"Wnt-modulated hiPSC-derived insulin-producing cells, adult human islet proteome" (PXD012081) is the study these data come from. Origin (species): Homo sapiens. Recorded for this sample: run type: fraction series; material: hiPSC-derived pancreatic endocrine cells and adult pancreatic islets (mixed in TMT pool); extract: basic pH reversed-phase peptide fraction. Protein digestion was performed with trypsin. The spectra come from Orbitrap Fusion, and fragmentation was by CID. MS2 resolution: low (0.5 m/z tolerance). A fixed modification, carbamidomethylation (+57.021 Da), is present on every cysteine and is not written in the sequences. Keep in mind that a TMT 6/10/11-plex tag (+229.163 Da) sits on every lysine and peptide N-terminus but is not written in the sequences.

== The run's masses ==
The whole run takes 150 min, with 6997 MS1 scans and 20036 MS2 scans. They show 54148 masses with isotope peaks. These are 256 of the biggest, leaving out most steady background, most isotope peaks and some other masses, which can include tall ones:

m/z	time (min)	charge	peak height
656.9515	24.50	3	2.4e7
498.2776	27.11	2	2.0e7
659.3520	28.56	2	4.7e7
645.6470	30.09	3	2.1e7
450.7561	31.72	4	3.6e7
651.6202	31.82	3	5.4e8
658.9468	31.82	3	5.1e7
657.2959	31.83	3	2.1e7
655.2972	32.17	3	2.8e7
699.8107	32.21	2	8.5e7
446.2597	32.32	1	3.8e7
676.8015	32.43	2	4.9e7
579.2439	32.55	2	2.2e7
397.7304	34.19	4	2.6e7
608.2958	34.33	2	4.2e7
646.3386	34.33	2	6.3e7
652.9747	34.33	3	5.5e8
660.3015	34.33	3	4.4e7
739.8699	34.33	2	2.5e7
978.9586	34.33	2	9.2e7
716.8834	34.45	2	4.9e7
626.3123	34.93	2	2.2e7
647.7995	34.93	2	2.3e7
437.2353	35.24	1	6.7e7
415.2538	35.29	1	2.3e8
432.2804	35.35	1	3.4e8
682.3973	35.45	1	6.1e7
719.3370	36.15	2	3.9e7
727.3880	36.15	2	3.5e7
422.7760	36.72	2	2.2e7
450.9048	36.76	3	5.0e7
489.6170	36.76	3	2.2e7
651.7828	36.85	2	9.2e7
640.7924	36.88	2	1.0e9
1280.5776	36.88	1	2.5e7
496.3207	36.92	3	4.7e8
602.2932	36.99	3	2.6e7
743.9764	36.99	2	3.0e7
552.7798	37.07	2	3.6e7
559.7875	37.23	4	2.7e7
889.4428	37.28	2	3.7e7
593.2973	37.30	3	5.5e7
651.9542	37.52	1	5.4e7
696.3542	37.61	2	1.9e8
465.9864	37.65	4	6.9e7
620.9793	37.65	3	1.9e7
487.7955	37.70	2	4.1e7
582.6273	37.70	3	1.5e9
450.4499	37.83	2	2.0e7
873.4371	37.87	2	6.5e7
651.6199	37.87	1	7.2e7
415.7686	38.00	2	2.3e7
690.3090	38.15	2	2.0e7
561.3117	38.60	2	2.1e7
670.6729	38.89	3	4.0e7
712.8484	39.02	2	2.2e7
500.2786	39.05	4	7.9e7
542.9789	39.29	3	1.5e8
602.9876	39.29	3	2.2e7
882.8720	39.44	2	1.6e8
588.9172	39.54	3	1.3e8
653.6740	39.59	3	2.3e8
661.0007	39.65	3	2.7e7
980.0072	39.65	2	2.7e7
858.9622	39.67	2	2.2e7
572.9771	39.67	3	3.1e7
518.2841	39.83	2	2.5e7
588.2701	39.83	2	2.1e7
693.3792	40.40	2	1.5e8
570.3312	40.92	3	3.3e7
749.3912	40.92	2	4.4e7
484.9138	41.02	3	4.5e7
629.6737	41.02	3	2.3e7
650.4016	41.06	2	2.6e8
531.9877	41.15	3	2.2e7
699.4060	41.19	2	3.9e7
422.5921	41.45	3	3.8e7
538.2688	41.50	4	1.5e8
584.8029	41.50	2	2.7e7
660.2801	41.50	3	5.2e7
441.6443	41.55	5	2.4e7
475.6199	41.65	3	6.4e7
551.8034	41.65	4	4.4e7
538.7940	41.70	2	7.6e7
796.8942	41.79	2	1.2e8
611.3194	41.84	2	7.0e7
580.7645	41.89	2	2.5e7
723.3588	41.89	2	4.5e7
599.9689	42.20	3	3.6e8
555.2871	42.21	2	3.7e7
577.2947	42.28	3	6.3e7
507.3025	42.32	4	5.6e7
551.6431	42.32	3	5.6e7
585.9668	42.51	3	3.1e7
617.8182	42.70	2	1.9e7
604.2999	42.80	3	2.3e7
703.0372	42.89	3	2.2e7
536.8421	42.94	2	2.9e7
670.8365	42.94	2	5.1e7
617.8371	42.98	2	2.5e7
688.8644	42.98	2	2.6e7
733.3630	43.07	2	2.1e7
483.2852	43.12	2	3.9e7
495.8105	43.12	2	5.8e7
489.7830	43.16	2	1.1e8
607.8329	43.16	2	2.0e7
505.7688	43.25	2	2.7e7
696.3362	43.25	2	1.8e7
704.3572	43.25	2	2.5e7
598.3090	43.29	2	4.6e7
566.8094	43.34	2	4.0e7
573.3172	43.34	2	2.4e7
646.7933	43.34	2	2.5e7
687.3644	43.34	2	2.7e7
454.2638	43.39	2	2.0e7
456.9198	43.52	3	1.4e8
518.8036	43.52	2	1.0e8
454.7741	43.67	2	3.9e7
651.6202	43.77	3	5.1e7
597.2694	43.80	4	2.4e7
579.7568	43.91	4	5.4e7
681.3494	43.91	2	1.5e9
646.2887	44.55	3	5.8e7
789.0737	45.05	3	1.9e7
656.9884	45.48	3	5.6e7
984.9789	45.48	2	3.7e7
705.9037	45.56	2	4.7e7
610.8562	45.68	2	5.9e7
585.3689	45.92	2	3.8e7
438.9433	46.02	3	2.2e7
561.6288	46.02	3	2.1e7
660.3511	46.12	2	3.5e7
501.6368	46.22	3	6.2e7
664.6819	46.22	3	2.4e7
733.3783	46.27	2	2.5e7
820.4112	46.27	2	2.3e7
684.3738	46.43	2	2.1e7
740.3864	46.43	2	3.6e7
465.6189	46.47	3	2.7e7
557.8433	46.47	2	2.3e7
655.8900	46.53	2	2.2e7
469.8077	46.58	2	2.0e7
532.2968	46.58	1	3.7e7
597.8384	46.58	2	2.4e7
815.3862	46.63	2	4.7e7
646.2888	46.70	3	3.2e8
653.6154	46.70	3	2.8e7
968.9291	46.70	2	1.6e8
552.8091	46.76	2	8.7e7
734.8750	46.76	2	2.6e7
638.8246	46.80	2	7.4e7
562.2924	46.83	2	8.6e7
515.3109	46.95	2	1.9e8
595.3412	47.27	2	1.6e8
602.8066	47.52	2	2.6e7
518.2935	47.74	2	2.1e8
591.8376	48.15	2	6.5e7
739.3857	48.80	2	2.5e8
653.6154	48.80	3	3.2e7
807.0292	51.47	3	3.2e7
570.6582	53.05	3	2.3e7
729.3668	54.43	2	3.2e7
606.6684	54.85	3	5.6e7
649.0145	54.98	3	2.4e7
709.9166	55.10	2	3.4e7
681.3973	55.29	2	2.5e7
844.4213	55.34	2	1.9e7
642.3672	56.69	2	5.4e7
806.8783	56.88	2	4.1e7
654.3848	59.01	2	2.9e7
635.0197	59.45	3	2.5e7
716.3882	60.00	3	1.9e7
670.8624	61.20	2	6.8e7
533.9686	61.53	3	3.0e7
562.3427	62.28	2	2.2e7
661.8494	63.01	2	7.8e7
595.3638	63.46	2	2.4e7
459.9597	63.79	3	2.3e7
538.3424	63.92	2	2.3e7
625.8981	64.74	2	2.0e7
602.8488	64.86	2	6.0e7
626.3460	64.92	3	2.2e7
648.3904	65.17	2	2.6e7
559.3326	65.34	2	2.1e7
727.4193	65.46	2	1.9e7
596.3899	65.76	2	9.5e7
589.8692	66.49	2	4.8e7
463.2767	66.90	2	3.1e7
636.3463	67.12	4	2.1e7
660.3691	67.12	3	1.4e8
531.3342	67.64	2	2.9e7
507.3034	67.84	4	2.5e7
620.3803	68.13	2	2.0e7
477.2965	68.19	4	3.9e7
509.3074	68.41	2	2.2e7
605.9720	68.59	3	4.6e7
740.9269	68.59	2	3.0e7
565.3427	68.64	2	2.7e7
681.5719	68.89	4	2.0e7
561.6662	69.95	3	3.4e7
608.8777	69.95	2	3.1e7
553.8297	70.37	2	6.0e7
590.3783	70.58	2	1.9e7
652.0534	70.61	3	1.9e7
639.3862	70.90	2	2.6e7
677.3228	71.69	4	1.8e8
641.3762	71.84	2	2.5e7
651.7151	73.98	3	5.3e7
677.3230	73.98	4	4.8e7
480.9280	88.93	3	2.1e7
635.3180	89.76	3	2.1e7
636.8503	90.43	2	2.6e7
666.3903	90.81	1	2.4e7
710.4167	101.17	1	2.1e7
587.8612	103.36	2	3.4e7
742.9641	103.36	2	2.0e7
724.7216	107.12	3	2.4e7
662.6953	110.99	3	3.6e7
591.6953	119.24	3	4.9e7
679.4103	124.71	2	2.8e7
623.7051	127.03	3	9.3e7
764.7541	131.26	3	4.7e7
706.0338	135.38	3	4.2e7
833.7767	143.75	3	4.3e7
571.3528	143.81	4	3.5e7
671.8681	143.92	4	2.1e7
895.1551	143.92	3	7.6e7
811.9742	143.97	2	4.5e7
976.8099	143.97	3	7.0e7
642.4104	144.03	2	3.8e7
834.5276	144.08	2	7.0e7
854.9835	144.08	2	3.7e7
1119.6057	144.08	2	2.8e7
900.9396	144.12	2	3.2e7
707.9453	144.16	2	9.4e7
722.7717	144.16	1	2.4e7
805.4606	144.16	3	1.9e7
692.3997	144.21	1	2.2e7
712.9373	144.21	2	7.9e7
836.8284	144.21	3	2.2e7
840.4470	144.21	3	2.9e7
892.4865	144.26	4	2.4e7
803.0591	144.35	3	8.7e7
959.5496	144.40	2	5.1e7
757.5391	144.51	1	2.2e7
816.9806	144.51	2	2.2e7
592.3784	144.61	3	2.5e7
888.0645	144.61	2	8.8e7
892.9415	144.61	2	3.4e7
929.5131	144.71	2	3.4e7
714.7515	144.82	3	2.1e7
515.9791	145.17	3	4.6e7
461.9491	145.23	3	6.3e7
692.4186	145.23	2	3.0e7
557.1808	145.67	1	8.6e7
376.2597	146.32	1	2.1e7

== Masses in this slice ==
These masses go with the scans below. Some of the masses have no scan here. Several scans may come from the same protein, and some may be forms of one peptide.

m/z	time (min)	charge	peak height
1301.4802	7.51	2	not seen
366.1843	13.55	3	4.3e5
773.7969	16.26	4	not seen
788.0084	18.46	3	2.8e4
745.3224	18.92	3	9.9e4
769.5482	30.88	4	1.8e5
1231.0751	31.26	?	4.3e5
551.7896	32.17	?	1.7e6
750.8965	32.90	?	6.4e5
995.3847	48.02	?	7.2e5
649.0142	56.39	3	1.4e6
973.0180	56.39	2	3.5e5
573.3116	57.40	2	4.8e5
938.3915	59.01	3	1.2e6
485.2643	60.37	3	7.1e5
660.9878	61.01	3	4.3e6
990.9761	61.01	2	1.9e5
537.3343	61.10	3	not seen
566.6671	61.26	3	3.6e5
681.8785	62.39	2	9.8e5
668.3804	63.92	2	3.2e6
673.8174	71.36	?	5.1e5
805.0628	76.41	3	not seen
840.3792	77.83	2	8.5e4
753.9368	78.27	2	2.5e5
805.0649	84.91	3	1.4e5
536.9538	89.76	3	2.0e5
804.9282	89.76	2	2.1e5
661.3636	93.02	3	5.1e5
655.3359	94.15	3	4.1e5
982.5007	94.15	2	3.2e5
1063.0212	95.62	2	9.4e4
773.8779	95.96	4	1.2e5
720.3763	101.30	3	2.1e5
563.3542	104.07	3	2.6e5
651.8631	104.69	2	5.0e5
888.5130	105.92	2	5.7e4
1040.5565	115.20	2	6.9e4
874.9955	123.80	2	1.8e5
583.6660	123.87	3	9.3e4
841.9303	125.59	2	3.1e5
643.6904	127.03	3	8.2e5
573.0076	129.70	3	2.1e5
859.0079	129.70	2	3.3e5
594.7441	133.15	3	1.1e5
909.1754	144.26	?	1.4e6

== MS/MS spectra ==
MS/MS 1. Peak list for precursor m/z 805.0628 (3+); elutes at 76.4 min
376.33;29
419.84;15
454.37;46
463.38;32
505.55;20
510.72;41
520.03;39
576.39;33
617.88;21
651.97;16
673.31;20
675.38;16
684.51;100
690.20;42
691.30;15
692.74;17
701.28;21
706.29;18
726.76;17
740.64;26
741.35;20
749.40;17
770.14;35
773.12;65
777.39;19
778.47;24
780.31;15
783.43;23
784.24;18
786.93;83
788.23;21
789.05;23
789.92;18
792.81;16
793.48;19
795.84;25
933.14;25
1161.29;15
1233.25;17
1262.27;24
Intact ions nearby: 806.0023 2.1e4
Interpreted peaks:
419.84	b5++
463.38	b6++
520.03	b7++
576.39	b8++
617.88	b9-H2O++
673.31	a4+ or y6-NH3+
675.38	b10-H2O++
684.51	b10++
690.20	y6+
691.30	y6+ iso1
701.28	b4+
740.64	b11++
788.23	y14++ or y7-NH3+
795.84	b12-H2O++
933.14	y8+
1161.29	y10+
1262.27	y11+
Candidate: EDVQHSIITDLQN(+0.98)GNDQTR (prob. 85%)
From: DNA polymerase delta catalytic subunit (POLD1, P28340)

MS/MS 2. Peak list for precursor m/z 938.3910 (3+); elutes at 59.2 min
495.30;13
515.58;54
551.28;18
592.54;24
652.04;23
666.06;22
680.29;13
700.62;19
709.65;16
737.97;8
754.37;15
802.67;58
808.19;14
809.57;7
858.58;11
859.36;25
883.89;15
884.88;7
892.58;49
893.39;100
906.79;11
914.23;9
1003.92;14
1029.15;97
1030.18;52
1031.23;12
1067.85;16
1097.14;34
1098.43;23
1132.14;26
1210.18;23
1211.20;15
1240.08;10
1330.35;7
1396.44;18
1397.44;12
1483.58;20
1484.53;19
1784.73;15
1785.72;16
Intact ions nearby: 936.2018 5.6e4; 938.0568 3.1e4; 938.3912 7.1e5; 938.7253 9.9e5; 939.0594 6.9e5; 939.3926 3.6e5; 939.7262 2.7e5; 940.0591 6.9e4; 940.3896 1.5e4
Interpreted peaks:
495.30	b3+
515.58	b7++
551.28	y4+
592.54	b9++
666.06	b10++
680.29	y5+
709.65	b11++
737.97	b12++
754.37	b5+
802.67	b13++
808.19	y6+
859.36	b14++
883.89	y15-H2O++
892.58	y15++
914.23	b6+
1029.15	b7+
1030.18	b7+ iso1
1067.85	b17++
1097.14	y8+
1098.43	a8+
1132.14	b18++
1210.18	y9+
1211.20	y9+ iso1
1240.08	b20++
1330.35	b10+
1396.44	y11+
1397.44	y11+ iso1
1483.58	y12+
1484.53	y12+ iso1
1784.73	y15+
1785.72	y15+ iso1
Candidate: GAHCVCDPGFSGELCEQESECR (prob. 99%)
From: Slit homolog 1 protein (SLIT1, O75093)

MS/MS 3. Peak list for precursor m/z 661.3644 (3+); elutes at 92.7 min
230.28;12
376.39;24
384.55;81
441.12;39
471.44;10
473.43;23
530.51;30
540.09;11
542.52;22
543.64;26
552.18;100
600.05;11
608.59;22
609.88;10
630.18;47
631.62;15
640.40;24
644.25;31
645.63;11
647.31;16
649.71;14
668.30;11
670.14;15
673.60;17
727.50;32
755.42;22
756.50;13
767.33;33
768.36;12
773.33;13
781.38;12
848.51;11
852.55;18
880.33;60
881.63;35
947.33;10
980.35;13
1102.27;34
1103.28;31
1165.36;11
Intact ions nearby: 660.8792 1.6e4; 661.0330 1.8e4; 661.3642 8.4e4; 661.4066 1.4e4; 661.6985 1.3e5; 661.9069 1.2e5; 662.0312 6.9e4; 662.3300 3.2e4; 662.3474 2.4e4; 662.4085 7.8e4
Interpreted peaks:
376.39	y1+
384.55	b5++
441.12	b6++
473.43	y2+
530.51	y3+ or b8-H2O++
540.09	b8++
552.18	y8++
608.59	y9++
630.18	b4+
644.25	y4+
670.14	b10++
755.42	b12++
767.33	b5+
768.36	b5+ iso1
773.33	y5+
848.51	y13++
880.33	b6+
1102.27	y8+
Candidate: GETIHIPTMENGPK (prob. 99%)
From: Branched-chain-amino-acid aminotransferase, cytosolic (BCAT1, P54687)

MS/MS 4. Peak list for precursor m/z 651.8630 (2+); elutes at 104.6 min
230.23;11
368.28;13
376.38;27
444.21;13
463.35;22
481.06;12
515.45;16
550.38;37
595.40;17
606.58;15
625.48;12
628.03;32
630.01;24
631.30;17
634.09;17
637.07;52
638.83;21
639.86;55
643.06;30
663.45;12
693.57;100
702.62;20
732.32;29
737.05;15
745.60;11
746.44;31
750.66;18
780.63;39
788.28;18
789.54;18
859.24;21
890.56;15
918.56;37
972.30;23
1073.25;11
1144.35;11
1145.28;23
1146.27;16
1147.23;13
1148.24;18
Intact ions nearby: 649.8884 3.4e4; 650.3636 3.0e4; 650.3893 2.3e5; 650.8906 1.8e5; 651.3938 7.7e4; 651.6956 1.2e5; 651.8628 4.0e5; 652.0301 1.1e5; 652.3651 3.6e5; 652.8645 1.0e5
Interpreted peaks:
444.21	b2+
515.45	b3+
643.06	p-H2O++
732.32	b5+
788.28	y6+
859.24	y7+
918.56	b6+
972.30	y8+
Candidate: TLAGCWPLR (prob. 99%)
From: Rhomboid domain-containing protein 3 (RHBDD3, Q9Y3P4)

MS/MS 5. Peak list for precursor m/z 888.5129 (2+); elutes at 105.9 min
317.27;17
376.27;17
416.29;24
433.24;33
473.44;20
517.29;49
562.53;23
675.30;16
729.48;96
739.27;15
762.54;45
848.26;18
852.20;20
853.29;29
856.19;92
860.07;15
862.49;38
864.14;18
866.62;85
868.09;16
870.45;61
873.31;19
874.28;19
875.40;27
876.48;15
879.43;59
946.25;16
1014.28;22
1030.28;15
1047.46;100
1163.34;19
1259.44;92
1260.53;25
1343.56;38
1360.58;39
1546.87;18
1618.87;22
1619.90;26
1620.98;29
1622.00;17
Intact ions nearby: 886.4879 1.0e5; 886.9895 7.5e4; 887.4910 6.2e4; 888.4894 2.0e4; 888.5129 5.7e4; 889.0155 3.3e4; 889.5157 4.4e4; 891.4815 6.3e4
Interpreted peaks:
317.27	b1+
376.27	y1+
416.29	b2+
433.24	y2+
517.29	b3+
562.53	y3+
675.30	y4+
729.48	b5+
762.54	y5+
873.31	a7+
875.40	y6+
876.48	y6+ iso1
879.43	p-H2O++
946.25	y7+
1014.28	b8+
1047.46	y8+
1259.44	y10+
1260.53	y10+ iso1
1343.56	b11+
1360.58	y11+
Candidate: SVTPDTALSLEGK (prob. 99%)
From: Protocadherin Fat 4 (FAT4, Q6V0I7)

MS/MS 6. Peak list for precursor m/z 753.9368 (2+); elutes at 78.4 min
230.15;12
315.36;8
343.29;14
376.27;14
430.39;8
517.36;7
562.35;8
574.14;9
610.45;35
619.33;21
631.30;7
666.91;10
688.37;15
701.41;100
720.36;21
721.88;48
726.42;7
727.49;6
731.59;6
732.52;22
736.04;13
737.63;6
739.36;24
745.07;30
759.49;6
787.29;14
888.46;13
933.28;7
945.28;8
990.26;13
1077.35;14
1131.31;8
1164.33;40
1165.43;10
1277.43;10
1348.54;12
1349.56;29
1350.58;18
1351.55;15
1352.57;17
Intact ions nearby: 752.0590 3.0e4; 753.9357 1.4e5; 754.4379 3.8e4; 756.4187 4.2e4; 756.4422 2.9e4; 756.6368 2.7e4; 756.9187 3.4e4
Interpreted peaks:
315.36	a1+
343.29	b1+
376.27	y1+
430.39	b2+
517.36	b3+
562.35	y2+
574.14	b4+
619.33	y3+
631.30	b5+
688.37	b6+
720.36	y4+
745.07	p-H2O++
759.49	a7+
787.29	b7+
888.46	b8+
933.28	y7+
945.28	b9+
990.26	y8+
1077.35	y9+
1131.31	b10+
1164.33	y10+
1165.43	y10+ iso1
Candidate: ISSGGGVTGWK (prob. 99%)
From: Ras-related protein Rab-10 (RAB10, P61026)

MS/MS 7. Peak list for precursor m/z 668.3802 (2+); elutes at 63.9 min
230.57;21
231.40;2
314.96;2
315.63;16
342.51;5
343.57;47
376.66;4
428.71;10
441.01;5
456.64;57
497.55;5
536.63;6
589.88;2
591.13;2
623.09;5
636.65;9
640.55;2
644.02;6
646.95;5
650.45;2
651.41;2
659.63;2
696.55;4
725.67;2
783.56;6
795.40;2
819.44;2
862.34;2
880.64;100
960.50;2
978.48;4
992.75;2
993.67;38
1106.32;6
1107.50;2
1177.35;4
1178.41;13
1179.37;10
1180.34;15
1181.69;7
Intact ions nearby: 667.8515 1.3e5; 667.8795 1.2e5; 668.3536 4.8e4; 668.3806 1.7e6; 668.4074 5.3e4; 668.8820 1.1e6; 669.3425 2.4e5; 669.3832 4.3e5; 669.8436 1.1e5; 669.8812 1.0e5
Interpreted peaks:
315.63	a1+
343.57	b1+
376.66	y1+
428.71	a2+
441.01	y5++
456.64	b2+
497.55	y6++
536.63	y2+
659.63	p-H2O++
696.55	y3+
783.56	y4+
880.64	y5+
993.67	y6+
Candidate: IIPSCCK (prob. 99%)
From: Alpha-fetoprotein (AFP, P02771)

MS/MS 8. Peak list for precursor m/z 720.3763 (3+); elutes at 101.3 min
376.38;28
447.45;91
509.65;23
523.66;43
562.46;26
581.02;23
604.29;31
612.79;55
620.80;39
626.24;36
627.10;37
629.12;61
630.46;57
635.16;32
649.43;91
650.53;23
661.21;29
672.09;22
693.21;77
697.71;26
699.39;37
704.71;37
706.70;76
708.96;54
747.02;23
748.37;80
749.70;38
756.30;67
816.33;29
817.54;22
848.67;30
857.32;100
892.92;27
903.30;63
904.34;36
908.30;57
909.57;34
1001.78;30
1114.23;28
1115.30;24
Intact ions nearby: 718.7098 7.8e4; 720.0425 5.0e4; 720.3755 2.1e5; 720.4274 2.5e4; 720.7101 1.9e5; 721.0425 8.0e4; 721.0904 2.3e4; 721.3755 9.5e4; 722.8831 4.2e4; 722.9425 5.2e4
Interpreted peaks:
376.38	y1+
447.45	y2+
523.66	y7++
562.46	y3+
626.24	b9++
629.12	y9++
630.46	b4+
649.43	y4+
650.53	y4+ iso1
672.09	y10++
697.71	b10-H2O++ or b10-NH3++
706.70	b10++
747.02	b11-H2O++
748.37	y5+
816.33	b5+
857.32	b13++
892.92	b14++
903.30	b6+
904.34	b6+ iso1
908.30	y6+
Candidate: GMLVWSPNHCVSDAK (prob. 99%)
From: REST corepressor 2 (RCOR2, Q8IZ40)

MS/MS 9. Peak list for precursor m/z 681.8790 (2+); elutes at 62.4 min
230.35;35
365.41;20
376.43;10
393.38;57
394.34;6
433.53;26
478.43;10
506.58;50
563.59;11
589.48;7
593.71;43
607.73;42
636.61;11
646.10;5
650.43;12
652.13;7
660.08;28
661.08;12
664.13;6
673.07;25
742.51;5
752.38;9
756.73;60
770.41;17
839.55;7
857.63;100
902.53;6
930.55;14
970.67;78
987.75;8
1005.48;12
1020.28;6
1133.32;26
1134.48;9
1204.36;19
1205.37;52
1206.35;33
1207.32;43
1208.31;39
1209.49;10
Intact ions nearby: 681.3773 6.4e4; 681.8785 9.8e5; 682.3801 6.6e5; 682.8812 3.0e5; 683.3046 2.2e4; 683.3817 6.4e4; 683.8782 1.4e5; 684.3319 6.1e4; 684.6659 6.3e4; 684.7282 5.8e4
Interpreted peaks:
365.41	a1+
376.43	y1+
393.38	b1+
394.34	b1+ iso1
433.53	y2+
478.43	a2+
506.58	b2+
589.48	b3-H2O+
593.71	y3+
607.73	b3+
673.07	p-H2O++
742.51	a4+
756.73	y4+
770.41	b4+
839.55	y5-H2O+
857.63	y5+
902.53	a5+
930.55	b5+
970.67	y6+
987.75	b6+
Candidate: YLTYCGK (prob. 99%)
From: Growth arrest-specific protein 1 (GAS1, P54826)

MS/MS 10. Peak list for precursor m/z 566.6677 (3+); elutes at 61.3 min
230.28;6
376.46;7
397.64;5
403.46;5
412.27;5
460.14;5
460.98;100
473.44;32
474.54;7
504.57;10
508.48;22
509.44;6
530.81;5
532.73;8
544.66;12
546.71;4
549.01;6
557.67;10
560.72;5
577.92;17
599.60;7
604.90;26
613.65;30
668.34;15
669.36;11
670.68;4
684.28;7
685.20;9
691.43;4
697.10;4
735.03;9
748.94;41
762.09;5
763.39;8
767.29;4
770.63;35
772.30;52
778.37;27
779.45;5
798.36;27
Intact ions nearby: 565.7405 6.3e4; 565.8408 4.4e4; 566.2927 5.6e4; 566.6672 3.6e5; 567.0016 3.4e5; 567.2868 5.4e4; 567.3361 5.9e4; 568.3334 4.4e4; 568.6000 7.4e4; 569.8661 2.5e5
Interpreted peaks:
376.46	y1+
403.46	b3++
460.98	b4++
473.44	y2+
474.54	y2+ iso1
504.57	b5++
544.66	y3+
577.92	b6++
613.65	b7++
691.43	y4+
778.37	y5+
779.45	y5+ iso1
Candidate: MKSDSFAPK (prob. 99%)
From: Thyroid hormone receptor-associated protein 3 (THRAP3, Q9Y2W1)

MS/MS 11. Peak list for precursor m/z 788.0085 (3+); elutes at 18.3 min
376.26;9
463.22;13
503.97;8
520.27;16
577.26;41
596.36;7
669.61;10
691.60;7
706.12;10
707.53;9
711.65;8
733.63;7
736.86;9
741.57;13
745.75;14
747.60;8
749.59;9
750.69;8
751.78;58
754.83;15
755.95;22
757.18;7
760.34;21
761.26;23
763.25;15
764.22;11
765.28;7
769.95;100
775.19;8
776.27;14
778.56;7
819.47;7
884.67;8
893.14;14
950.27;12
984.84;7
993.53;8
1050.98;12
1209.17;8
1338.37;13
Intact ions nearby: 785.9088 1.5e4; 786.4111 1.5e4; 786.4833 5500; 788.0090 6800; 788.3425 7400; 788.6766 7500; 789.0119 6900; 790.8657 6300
Interpreted peaks:
376.26	y1+
463.22	y2+
520.27	y3+
577.26	y4+
596.36	b9-H2O++
669.61	b10++
706.12	y5+
749.59	b11++
755.95	y13-H2O++
763.25	y6+
893.14	b14++
950.27	b16++
984.84	b17-H2O++
1209.17	b9+
1338.37	b10+
Candidate: QDCSNGCSAECTGEGGSK (prob. 99%)
From: a variant or close relative of Branched-chain-amino-acid aminotransferase, cytosolic (BCAT1, P54687)

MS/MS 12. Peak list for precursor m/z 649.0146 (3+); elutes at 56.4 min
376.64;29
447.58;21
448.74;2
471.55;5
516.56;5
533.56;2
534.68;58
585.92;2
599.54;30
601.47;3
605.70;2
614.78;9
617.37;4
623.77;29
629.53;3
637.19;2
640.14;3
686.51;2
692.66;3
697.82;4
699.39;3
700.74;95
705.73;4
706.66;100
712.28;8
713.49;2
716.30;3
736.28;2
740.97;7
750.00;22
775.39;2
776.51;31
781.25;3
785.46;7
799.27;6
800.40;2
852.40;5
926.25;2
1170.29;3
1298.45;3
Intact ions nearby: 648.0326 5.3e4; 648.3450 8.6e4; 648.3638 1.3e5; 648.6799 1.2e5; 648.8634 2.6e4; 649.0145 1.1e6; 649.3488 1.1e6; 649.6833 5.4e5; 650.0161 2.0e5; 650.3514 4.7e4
Interpreted peaks:
376.64	y1+
447.58	y2+
448.74	y2+ iso1
516.56	y3-H2O+
534.68	y3+
601.47	b4+
614.78	y9-H2O++
623.77	y9++
697.82	b11-H2O++
700.74	b5+
706.66	b11++
750.00	b12++
776.51	b13-H2O++
Candidate: NGEAVPEDEQISAK (prob. 99%)
From: Kinesin heavy chain isoform 5C (KIF5C, O60282)

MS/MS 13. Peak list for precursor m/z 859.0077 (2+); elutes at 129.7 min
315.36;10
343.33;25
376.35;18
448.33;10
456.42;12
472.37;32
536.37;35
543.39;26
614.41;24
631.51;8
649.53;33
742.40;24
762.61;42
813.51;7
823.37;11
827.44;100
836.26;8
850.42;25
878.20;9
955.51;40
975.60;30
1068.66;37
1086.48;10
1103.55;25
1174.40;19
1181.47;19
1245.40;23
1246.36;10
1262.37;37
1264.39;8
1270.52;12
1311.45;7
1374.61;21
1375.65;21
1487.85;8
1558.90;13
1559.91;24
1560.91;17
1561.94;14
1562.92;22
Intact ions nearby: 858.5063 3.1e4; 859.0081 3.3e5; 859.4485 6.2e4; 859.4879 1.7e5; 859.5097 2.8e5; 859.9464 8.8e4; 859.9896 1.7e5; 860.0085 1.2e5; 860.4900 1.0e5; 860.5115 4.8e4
Interpreted peaks:
315.36	a1+
343.33	b1+
376.35	y1+
472.37	b2+
536.37	y2+
543.39	b3+
614.41	b4+
631.51	y3-H2O+
649.53	y3+
742.40	b5+
762.61	y4+
955.51	b7+
975.60	y6+
1068.66	b8+
1103.55	y7+
1374.61	y10+
1375.65	y10+ iso1
Candidate: LEAAQNVLLCK (prob. 99%)
From: Mediator of RNA polymerase II transcription subunit 17 (MED17, Q9NVC6)

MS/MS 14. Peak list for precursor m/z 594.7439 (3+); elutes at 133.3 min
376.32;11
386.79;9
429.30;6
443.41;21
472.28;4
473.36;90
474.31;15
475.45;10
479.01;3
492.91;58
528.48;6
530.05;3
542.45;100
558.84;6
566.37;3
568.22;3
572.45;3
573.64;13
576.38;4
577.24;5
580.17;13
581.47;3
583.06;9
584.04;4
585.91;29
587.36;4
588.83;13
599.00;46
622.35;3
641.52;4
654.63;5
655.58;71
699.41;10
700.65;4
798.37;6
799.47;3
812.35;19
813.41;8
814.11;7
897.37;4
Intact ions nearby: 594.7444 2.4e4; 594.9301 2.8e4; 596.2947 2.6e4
Interpreted peaks:
376.32	y1+
386.79	b3++
443.41	b4++
473.36	y2+
474.31	y2+ iso1
492.91	b5++
542.45	b6++
587.36	b1+
588.83	p-H2O+++
655.58	b8++
699.41	y4+
Candidate: KNAIVVLIPK (prob. 99%)
From: Exosome complex exonuclease RRP44 (DIS3, Q9Y2L1)

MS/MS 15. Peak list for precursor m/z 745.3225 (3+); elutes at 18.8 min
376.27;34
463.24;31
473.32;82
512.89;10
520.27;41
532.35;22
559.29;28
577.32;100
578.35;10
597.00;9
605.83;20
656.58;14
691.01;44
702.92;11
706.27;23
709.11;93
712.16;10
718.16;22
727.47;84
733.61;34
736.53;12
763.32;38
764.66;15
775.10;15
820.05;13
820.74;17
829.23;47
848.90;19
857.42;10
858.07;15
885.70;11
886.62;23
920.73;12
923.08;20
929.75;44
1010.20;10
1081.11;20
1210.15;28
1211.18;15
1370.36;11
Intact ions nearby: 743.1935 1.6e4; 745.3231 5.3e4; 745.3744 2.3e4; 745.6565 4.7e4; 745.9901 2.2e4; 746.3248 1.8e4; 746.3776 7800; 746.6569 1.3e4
Compared with scan 11, the neutral mass is about 128.06 Da lighter. Recurring here: scan 11's y1+, y2+, y3+ and y4+. Shifted by that mass, divided by the ion's charge: scan 11's b10++ to 605.83 (b9++ here), b14++ to 829.23 (b13++ here), b16++ to 886.62 (b15++ here).
Interpreted peaks:
376.27	y1+
463.24	y2+
512.89	y8++
520.27	y3+
532.35	b8-H2O++
559.29	y4-H2O+
577.32	y4+
578.35	y4+ iso1
605.83	b9++
656.58	y11++
706.27	y5+ or b4+
727.47	b11-H2O++ or y12-H2O++
736.53	y12++ or b11++
763.32	y6+ or b5+
764.66	b12++ or y13++
829.23	b13++
848.90	b14-H2O++
858.07	b14++
886.62	b15++
920.73	b16-H2O++
923.08	b6+
929.75	b16++
1010.20	b7+
1370.36	b10+
Candidate: DCSNGCSAECTGEGGSK (prob. 99%)
From: Branched-chain-amino-acid aminotransferase, cytosolic (BCAT1, P54687)

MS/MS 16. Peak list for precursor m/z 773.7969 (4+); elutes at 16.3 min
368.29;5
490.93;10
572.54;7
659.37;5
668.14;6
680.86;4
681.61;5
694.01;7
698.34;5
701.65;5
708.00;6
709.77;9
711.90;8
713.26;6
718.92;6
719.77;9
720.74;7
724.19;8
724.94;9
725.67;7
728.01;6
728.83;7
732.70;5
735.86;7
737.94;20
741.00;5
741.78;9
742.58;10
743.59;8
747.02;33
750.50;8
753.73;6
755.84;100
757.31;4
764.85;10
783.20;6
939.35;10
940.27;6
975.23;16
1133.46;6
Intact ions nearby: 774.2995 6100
Interpreted peaks:
490.93	b6++
741.78	b11-H2O++
975.23	y16++
Candidate: CECMP(+15.99)GYAGDNCSENQDDCRDHR isolated at M+1 (prob. 25%) / CECM(+15.99)PGYAGDNCSENQDDCRDHR isolated at M+1 (prob. 25%)
The fragments leave the site open.
From: Slit homolog 1 protein (SLIT1, O75093), if the peptide is right

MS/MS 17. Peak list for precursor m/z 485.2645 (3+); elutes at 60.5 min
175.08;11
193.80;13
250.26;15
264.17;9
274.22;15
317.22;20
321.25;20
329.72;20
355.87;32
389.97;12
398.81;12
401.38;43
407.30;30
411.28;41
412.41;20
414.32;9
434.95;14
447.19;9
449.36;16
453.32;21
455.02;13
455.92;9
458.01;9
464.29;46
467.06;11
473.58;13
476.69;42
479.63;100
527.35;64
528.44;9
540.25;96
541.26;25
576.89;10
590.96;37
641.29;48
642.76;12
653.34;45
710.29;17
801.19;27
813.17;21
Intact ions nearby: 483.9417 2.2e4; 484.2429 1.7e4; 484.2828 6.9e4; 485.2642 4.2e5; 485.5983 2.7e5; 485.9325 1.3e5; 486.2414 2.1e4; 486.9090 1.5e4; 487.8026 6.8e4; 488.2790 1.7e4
Interpreted peaks:
175.08	y1+
274.22	y2+
317.22	b1+
401.38	b5++
407.30	y6++
411.28	y3+
414.32	b2+
458.01	b6++
464.29	y7++
479.63	p-H2O+++
527.35	b3+
528.44	b3+ iso1
540.25	y4+
541.26	y4+ iso1
590.96	b8++
641.29	b4+
653.34	y5+
801.19	b5+
Candidate: SPINCLEHVR (prob. 99%)
From: Membralin (TMEM259, Q4ZIN3)

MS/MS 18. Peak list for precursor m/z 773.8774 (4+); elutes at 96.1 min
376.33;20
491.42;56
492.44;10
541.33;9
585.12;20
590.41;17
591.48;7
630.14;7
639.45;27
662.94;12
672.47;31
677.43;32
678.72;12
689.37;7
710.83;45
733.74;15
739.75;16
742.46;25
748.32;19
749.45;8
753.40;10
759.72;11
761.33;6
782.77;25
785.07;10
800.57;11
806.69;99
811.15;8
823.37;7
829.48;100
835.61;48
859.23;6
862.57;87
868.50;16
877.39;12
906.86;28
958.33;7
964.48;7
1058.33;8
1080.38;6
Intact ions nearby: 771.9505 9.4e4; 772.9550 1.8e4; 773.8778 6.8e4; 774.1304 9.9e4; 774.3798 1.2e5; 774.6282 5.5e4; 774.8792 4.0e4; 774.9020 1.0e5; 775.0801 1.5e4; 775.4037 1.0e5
Interpreted peaks:
376.33	y1+
491.42	y2+
492.44	y2+ iso1
541.33	b13+++
590.41	y3+
591.48	y3+ iso1
672.47	b16+++
677.43	y4+
739.75	b18+++
742.46	b12++
748.32	y5+
749.45	y5+ iso1
800.57	b6+
811.15	b13++
877.39	y6+
958.33	b15++
964.48	y7+
Candidate: GIPVM(+15.99)GHSEGICHMYVDSEASVDK (prob. 95%)
From: Delta-1-pyrroline-5-carboxylate synthase (ALDH18A1, P54886)

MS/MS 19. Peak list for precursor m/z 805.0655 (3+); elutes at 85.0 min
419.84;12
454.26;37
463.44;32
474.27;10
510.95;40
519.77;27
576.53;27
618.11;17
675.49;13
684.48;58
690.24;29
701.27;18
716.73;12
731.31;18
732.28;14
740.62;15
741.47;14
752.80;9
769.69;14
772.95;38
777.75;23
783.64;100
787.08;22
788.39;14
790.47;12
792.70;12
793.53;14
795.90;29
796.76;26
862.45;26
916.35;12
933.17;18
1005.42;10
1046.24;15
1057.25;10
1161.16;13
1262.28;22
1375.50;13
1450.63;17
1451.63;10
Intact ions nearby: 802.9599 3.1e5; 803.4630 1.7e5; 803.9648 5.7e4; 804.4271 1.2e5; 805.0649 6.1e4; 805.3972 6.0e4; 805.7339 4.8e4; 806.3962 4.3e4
Same precursor as scan 1, but 9 min later. Shared peaks include scan 1's b6++, b7++, b10++, b11++, y6+, y8+, y10+ and y11+.
Interpreted peaks:
419.84	b5++
454.26	b6-H2O++
463.44	b6++
519.77	b7++
684.48	b10++
690.24	y6+
701.27	b4+
740.62	b11++
787.08	y7-H2O+
788.39	y14++
795.90	b12-H2O++
862.45	b13++
933.17	y8+
1005.42	b16++
1046.24	y9+
1161.16	y10+
1262.28	y11+
1375.50	y12+
Candidate: EDVQHSIITDLQN(+0.98)GNDQTR (prob. 90%)
From: DNA polymerase delta catalytic subunit (POLD1, P28340)

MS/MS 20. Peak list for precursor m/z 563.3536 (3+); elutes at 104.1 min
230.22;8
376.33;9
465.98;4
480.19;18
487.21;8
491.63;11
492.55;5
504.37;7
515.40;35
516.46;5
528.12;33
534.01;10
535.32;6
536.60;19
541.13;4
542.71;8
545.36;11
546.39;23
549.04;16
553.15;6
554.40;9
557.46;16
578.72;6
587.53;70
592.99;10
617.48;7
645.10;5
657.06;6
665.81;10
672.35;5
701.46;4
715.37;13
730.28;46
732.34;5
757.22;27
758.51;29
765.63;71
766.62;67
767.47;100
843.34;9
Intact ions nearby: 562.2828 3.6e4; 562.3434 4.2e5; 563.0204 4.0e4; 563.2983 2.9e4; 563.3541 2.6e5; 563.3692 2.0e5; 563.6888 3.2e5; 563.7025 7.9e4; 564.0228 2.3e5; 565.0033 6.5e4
Interpreted peaks:
480.19	y6++
487.21	a3+
515.40	b3+
516.46	b3+ iso1
557.46	p-H2O+++
587.53	y8++
701.46	y10++
715.37	y4-NH3+
730.28	b5+
732.34	y4+
757.22	b10++
843.34	b6+
Candidate: GLDSQLISLKR (prob. 99%)
From: REST corepressor 2 (RCOR2, Q8IZ40)

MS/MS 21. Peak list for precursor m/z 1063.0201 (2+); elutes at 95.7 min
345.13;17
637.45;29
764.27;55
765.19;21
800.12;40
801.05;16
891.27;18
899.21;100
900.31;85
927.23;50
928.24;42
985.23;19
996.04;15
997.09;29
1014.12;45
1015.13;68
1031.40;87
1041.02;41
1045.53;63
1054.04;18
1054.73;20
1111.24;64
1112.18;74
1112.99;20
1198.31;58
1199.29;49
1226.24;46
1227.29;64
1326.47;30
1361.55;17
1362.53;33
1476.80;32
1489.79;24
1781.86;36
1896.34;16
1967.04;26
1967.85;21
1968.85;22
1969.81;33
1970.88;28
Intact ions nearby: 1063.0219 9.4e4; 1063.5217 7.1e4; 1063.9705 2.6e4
Interpreted peaks:
345.13	b1+
764.27	b5+
765.19	b5+ iso1
800.12	y4+
801.05	y4+ iso1
891.27	y13++
899.21	y5+
927.23	b6+
996.04	b7-H2O+ or y6-H2O+
997.09	b7-NH3+ or y6-NH3+
1014.12	y6+ or b7+
1054.04	p-H2O++
1054.73	p-NH3++
1111.24	y7+ or b8+
1198.31	y8+
1199.29	y8+ iso1
1226.24	b9+
1361.55	y9+
Candidate: DGTFNYSPDVYCTK (prob. 99%)
From: RING finger protein unkempt homolog (UNK, Q9C0B0)

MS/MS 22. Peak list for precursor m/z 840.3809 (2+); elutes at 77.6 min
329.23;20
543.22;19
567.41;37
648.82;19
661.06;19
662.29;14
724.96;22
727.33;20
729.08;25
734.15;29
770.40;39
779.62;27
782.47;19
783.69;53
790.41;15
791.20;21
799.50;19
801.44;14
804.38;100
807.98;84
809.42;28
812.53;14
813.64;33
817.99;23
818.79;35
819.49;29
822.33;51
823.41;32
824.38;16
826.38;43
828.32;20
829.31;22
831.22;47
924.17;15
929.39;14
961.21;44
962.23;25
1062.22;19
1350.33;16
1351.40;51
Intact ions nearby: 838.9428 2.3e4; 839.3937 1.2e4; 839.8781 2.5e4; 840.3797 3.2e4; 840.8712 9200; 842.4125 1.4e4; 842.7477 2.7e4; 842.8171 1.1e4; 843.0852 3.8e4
Interpreted peaks: nothing assigned
Candidate: none found

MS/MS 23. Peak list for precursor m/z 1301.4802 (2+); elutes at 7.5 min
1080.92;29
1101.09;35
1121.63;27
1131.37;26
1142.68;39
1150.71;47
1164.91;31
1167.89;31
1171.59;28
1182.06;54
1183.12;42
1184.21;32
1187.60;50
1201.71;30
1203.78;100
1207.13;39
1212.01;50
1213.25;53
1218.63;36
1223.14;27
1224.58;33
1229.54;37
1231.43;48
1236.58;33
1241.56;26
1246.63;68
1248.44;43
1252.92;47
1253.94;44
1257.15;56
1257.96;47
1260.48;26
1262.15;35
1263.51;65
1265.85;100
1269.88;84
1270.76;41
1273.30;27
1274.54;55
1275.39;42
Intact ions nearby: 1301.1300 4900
Interpreted peaks: nothing assigned
Candidate: no peptide assigned

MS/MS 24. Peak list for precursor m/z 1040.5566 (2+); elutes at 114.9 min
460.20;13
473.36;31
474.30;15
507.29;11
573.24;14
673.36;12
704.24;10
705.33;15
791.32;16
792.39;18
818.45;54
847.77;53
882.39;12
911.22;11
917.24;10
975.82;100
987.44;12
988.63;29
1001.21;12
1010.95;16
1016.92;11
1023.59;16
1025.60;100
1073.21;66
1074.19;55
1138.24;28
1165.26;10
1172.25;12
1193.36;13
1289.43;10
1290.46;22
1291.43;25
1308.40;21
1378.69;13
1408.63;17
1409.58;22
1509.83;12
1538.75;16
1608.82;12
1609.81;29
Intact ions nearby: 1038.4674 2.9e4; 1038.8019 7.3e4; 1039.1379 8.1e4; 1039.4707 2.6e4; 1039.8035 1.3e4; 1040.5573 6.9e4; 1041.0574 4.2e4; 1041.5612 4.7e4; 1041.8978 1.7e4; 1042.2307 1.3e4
Interpreted peaks:
460.20	b2+
473.36	y2+
573.24	b3+
673.36	y4+
704.24	b4+
791.32	b5+
1289.43	y9+
Candidate: TEIMSPLYQDEAPK (prob. 90%)
From: pre-rRNA 2'-O-ribose RNA methyltransferase FTSJ3 (FTSJ3, Q8IY81)

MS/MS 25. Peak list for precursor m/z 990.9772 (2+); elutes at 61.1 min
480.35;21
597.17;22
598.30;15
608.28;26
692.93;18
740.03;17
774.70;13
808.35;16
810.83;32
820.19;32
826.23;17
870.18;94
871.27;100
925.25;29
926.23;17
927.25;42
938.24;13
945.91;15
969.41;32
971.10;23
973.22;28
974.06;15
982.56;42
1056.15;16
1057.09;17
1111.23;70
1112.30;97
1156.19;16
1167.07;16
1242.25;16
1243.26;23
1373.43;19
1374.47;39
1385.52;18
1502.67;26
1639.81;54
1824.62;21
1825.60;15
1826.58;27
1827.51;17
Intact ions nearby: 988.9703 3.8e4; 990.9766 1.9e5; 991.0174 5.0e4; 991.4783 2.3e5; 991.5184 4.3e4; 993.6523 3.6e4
Interpreted peaks:
480.35	b2+
597.17	y4+
608.28	b3+
692.93	b11++
808.35	b5-H2O+
810.83	y14-H2O++
820.19	y14++
826.23	b5+
870.18	y7+
925.25	b6+
926.23	b6+ iso1
1056.15	y9+
1111.23	b8+
1242.25	y11+
1373.43	y12+
Candidate: LHQMSVADSGEYVCR (prob. 99%)
From: Basement membrane-specific heparan sulfate proteoglycan core protein (HSPG2, P98160)

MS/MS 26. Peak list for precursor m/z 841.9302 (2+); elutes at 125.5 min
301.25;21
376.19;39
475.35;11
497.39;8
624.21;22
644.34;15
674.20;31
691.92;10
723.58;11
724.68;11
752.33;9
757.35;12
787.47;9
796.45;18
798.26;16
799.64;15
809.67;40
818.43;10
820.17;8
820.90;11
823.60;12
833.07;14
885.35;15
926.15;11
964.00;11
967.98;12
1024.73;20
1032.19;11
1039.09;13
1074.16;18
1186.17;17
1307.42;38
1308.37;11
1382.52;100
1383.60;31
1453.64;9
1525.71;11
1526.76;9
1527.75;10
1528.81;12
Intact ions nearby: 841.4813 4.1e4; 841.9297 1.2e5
Interpreted peaks:
301.25	b1+
376.19	y4+
497.39	b3+
644.34	b4+
691.92	y12++
757.35	b5+
798.26	y7+
833.07	p-H2O++
885.35	b6+
926.15	y8+
1039.09	y9+
1186.17	y10+
1307.42	b9+
1308.37	b9+ iso1
1382.52	y12+
1383.60	y12+ iso1
Candidate: APVFLQFCDSGGR (prob. 99%)
From: Membralin (TMEM259, Q4ZIN3)

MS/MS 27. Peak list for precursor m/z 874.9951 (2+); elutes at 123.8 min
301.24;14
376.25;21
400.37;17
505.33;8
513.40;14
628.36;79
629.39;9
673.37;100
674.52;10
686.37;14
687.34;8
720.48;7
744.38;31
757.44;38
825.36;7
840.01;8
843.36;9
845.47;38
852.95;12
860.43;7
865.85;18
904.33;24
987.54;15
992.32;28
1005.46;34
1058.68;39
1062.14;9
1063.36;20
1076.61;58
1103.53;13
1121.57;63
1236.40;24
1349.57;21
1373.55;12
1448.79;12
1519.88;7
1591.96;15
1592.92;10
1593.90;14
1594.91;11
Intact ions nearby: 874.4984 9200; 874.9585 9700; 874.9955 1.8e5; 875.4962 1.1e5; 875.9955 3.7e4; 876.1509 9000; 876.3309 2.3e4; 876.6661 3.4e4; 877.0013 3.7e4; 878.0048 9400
Interpreted peaks:
301.24	b1+
376.25	y1+
400.37	b2+
505.33	y2+
513.40	b3+
628.36	b4+
629.39	b4+ iso1
673.37	y4+
674.52	y4+ iso1
744.38	y5+
757.44	b5+
845.47	y6+
865.85	p-H2O++
904.33	b6+
987.54	b7-H2O+
992.32	y7+
1005.46	b7+
1058.68	b8-H2O+
1076.61	b8+
1103.53	y8-H2O+
1121.57	y8+
1236.40	y9+
1349.57	y10+
1373.55	b11+
1448.79	y11+
Candidate: AVLDEFTAPAEK (prob. 99%)
From: NEDD4-binding protein 1 (N4BP1, O75113)

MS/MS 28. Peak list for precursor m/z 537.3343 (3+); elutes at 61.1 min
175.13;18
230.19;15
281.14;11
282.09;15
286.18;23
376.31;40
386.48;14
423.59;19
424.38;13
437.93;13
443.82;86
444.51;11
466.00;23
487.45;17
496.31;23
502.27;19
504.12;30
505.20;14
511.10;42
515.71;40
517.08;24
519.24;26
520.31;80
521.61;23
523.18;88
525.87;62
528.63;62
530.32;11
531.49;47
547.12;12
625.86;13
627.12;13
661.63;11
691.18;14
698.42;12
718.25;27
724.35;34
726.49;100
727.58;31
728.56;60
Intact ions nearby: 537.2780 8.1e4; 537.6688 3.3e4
Interpreted peaks:
376.31	y1+
386.48	b3++
443.82	b4++
487.45	b5++
523.18	y2+
531.49	p-H2O+++
724.35	y4+
Candidate: KLADSNFK (prob. 95%)
From: Prominin-1 (PROM1, O43490)

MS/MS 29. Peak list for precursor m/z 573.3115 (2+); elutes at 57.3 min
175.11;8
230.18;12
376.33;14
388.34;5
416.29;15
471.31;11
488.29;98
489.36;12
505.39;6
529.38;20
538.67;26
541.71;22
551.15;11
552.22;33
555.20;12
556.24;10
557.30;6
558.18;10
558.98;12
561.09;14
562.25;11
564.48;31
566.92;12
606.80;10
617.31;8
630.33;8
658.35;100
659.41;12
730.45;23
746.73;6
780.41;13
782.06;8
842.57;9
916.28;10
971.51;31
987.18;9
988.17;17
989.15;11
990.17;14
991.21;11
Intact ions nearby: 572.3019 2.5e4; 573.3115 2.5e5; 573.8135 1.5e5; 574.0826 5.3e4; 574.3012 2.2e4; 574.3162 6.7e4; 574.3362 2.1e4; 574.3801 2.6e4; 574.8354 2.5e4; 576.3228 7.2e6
Interpreted peaks:
175.11	y1+
388.34	a1+
416.29	b1+
488.29	y4+
489.36	y4+ iso1
529.38	b2+
564.48	p-H2O++
617.31	y5+
630.33	a3+
658.35	b3+
659.41	b3+ iso1
730.45	y6+
842.57	b5+
971.51	b6+
Candidate: WLEPSER (prob. 99%)
From: Rhomboid domain-containing protein 3 (RHBDD3, Q9Y3P4)

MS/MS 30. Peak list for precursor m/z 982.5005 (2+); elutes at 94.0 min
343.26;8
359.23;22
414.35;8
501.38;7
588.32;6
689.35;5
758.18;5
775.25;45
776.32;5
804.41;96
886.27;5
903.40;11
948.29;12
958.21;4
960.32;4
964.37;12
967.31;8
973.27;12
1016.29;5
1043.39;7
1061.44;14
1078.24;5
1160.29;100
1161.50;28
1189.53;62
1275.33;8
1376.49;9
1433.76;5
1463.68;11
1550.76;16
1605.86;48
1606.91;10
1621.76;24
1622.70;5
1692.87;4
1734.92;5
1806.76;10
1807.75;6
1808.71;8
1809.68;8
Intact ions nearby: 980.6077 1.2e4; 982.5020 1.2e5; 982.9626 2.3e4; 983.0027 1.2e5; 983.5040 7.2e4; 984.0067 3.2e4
Interpreted peaks:
343.26	b1+
359.23	y3+
414.35	b2+
501.38	b3+
588.32	b4+
689.35	b5+
758.18	y7-NH3+
775.25	y7+
804.41	b6+
886.27	y8-NH3+
903.40	y8+
948.29	b8+
973.27	p-H2O++
1016.29	y9+
1043.39	b9-H2O+
1061.44	b9+
1160.29	y11+
1189.53	b10+
1275.33	y12+
1376.49	y13+
1433.76	b12+
1463.68	y14+
1550.76	y15+
1605.86	b14+
1606.91	b14+ iso1
1621.76	y16+
1622.70	y16+ iso1
1692.87	b15+
Candidate: LASSTDGSLQPFGDSPR (prob. 99%)
From: Glypican-2 (GPC2, Q8N158)

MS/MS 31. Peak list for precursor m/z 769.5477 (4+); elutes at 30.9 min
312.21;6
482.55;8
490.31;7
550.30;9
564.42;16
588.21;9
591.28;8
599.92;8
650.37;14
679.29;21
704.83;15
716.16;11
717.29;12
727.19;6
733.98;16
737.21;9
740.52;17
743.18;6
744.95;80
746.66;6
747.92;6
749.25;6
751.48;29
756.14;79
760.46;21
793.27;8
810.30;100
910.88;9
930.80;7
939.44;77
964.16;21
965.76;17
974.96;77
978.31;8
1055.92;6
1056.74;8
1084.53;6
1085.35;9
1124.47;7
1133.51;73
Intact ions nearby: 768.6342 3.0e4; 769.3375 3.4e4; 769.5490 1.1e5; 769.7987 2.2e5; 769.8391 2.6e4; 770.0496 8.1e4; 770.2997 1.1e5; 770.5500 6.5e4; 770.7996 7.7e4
Interpreted peaks:
312.21	y2+
564.42	b7++
599.92	b8++
650.37	y16+++
679.29	b3+
704.83	y17+++
716.16	y11++
733.98	b11-H2O++
756.14	y19+++
810.30	b4+
910.88	y14++
939.44	y15++
964.16	b6+
965.76	y16-H2O++
974.96	y16++
1056.74	y17++
1084.53	y8-NH3+
1085.35	y18++
1124.47	y19-H2O++
1133.51	y19++
Candidate: CECMPGYAGDNCSENQDDCRDHR (prob. 90%)
From: Slit homolog 1 protein (SLIT1, O75093)

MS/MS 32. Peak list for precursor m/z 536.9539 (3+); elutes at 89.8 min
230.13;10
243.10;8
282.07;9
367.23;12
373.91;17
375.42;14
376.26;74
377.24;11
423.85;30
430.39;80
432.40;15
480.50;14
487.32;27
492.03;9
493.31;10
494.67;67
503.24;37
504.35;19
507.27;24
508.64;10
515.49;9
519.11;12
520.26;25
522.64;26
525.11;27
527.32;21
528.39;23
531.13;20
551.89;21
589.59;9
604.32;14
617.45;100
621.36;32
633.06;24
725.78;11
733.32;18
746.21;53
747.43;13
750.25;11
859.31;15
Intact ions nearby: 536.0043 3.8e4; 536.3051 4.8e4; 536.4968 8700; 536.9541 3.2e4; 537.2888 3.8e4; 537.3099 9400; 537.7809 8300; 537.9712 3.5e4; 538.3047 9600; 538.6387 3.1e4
Interpreted peaks:
373.91	b5++
376.26	y1+
377.24	y1+ iso1
430.39	b6++
432.40	y5++
494.67	b7++
507.27	y2+
531.13	p-H2O+++
551.89	b8++
604.32	y3-NH3+
617.45	b9++
621.36	y3+
633.06	b4+ or y9++
733.32	y4-NH3+
746.21	b5+
750.25	y4+
859.31	b6+
Candidate: DCGAILENMK (prob. 99%)
From: WD repeat-containing protein 19 (WDR19, Q8NEZ3)

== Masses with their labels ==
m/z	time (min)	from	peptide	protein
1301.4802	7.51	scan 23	unknown	-
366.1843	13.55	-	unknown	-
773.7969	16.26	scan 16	CECMP(+15.99)GYAGDNCSENQDDCRDHR isolated at M+1 (only a guess)	SLIT1, if the peptide is right
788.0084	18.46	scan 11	QDCSNGCSAECTGEGGSK	a variant or close relative of BCAT1
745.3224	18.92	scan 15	DCSNGCSAECTGEGGSK	BCAT1
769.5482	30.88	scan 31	CECMPGYAGDNCSENQDDCRDHR	SLIT1
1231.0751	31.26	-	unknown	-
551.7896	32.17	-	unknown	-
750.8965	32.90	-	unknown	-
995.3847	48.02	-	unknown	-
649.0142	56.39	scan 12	NGEAVPEDEQISAK	KIF5C
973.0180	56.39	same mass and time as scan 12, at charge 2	NGEAVPEDEQISAK	KIF5C
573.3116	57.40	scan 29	WLEPSER	RHBDD3
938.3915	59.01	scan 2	GAHCVCDPGFSGELCEQESECR	SLIT1
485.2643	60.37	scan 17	SPINCLEHVR	TMEM259
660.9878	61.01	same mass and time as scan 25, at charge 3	LHQMSVADSGEYVCR	HSPG2
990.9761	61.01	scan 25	LHQMSVADSGEYVCR	HSPG2
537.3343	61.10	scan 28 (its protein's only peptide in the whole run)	KLADSNFK	PROM1 (rests on one peptide)
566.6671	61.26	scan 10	MKSDSFAPK	THRAP3
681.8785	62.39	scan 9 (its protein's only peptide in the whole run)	YLTYCGK	GAS1 (rests on one peptide)
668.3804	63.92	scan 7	IIPSCCK	AFP
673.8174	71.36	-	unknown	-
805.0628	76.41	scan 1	EDVQHSIITDLQN(+0.98)GNDQTR	POLD1
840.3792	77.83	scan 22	unknown	-
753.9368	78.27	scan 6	ISSGGGVTGWK	RAB10
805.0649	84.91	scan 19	EDVQHSIITDLQN(+0.98)GNDQTR	POLD1
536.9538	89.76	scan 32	DCGAILENMK	WDR19
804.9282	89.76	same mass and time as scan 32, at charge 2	DCGAILENMK	WDR19
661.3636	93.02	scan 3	GETIHIPTMENGPK	BCAT1
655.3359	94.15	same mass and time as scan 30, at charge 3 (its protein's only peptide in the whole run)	LASSTDGSLQPFGDSPR	GPC2 (rests on one peptide)
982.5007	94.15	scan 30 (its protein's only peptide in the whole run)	LASSTDGSLQPFGDSPR	GPC2 (rests on one peptide)
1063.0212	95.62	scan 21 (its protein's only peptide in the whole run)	DGTFNYSPDVYCTK	UNK (rests on one peptide)
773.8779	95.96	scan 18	GIPVM(+15.99)GHSEGICHMYVDSEASVDK	ALDH18A1
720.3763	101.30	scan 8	GMLVWSPNHCVSDAK	RCOR2
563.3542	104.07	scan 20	GLDSQLISLKR	RCOR2
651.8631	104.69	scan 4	TLAGCWPLR	RHBDD3
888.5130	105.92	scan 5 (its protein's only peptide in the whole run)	SVTPDTALSLEGK	FAT4 (rests on one peptide)
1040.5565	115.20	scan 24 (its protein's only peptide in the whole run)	TEIMSPLYQDEAPK	FTSJ3 (rests on one peptide)
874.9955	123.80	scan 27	AVLDEFTAPAEK	N4BP1
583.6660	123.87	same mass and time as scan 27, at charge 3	AVLDEFTAPAEK	N4BP1
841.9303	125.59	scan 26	APVFLQFCDSGGR	TMEM259
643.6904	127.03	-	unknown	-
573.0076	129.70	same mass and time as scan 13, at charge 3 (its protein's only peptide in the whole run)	LEAAQNVLLCK	MED17 (rests on one peptide)
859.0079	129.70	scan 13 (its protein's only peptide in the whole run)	LEAAQNVLLCK	MED17 (rests on one peptide)
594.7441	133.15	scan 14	KNAIVVLIPK	DIS3
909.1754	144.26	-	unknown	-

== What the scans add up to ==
- Scans 2 and 31: 2 peptides of Slit homolog 1 protein (SLIT1, O75093). These scans cover residues 1069-1091 and 1439-1460 of its 1534 residues. Scan 16 may belong here too.
- Scans 3, 11 and 15: 3 peptides of Branched-chain-amino-acid aminotransferase, cytosolic (BCAT1, P54687) or of its close relatives.
- Scans 4 and 29: 2 peptides of Rhomboid domain-containing protein 3 (RHBDD3, Q9Y3P4). These scans cover residues 185-191 and 204-212 of its 386 residues.
- Scans 8 and 20: 2 peptides of REST corepressor 2 (RCOR2, Q8IZ40). These scans cover residues 74-88 and 286-296 of its 523 residues.
- Scans 17 and 26: 2 peptides of Membralin (TMEM259, Q4ZIN3). These scans cover residues 93-102 and 122-134 of its 620 residues.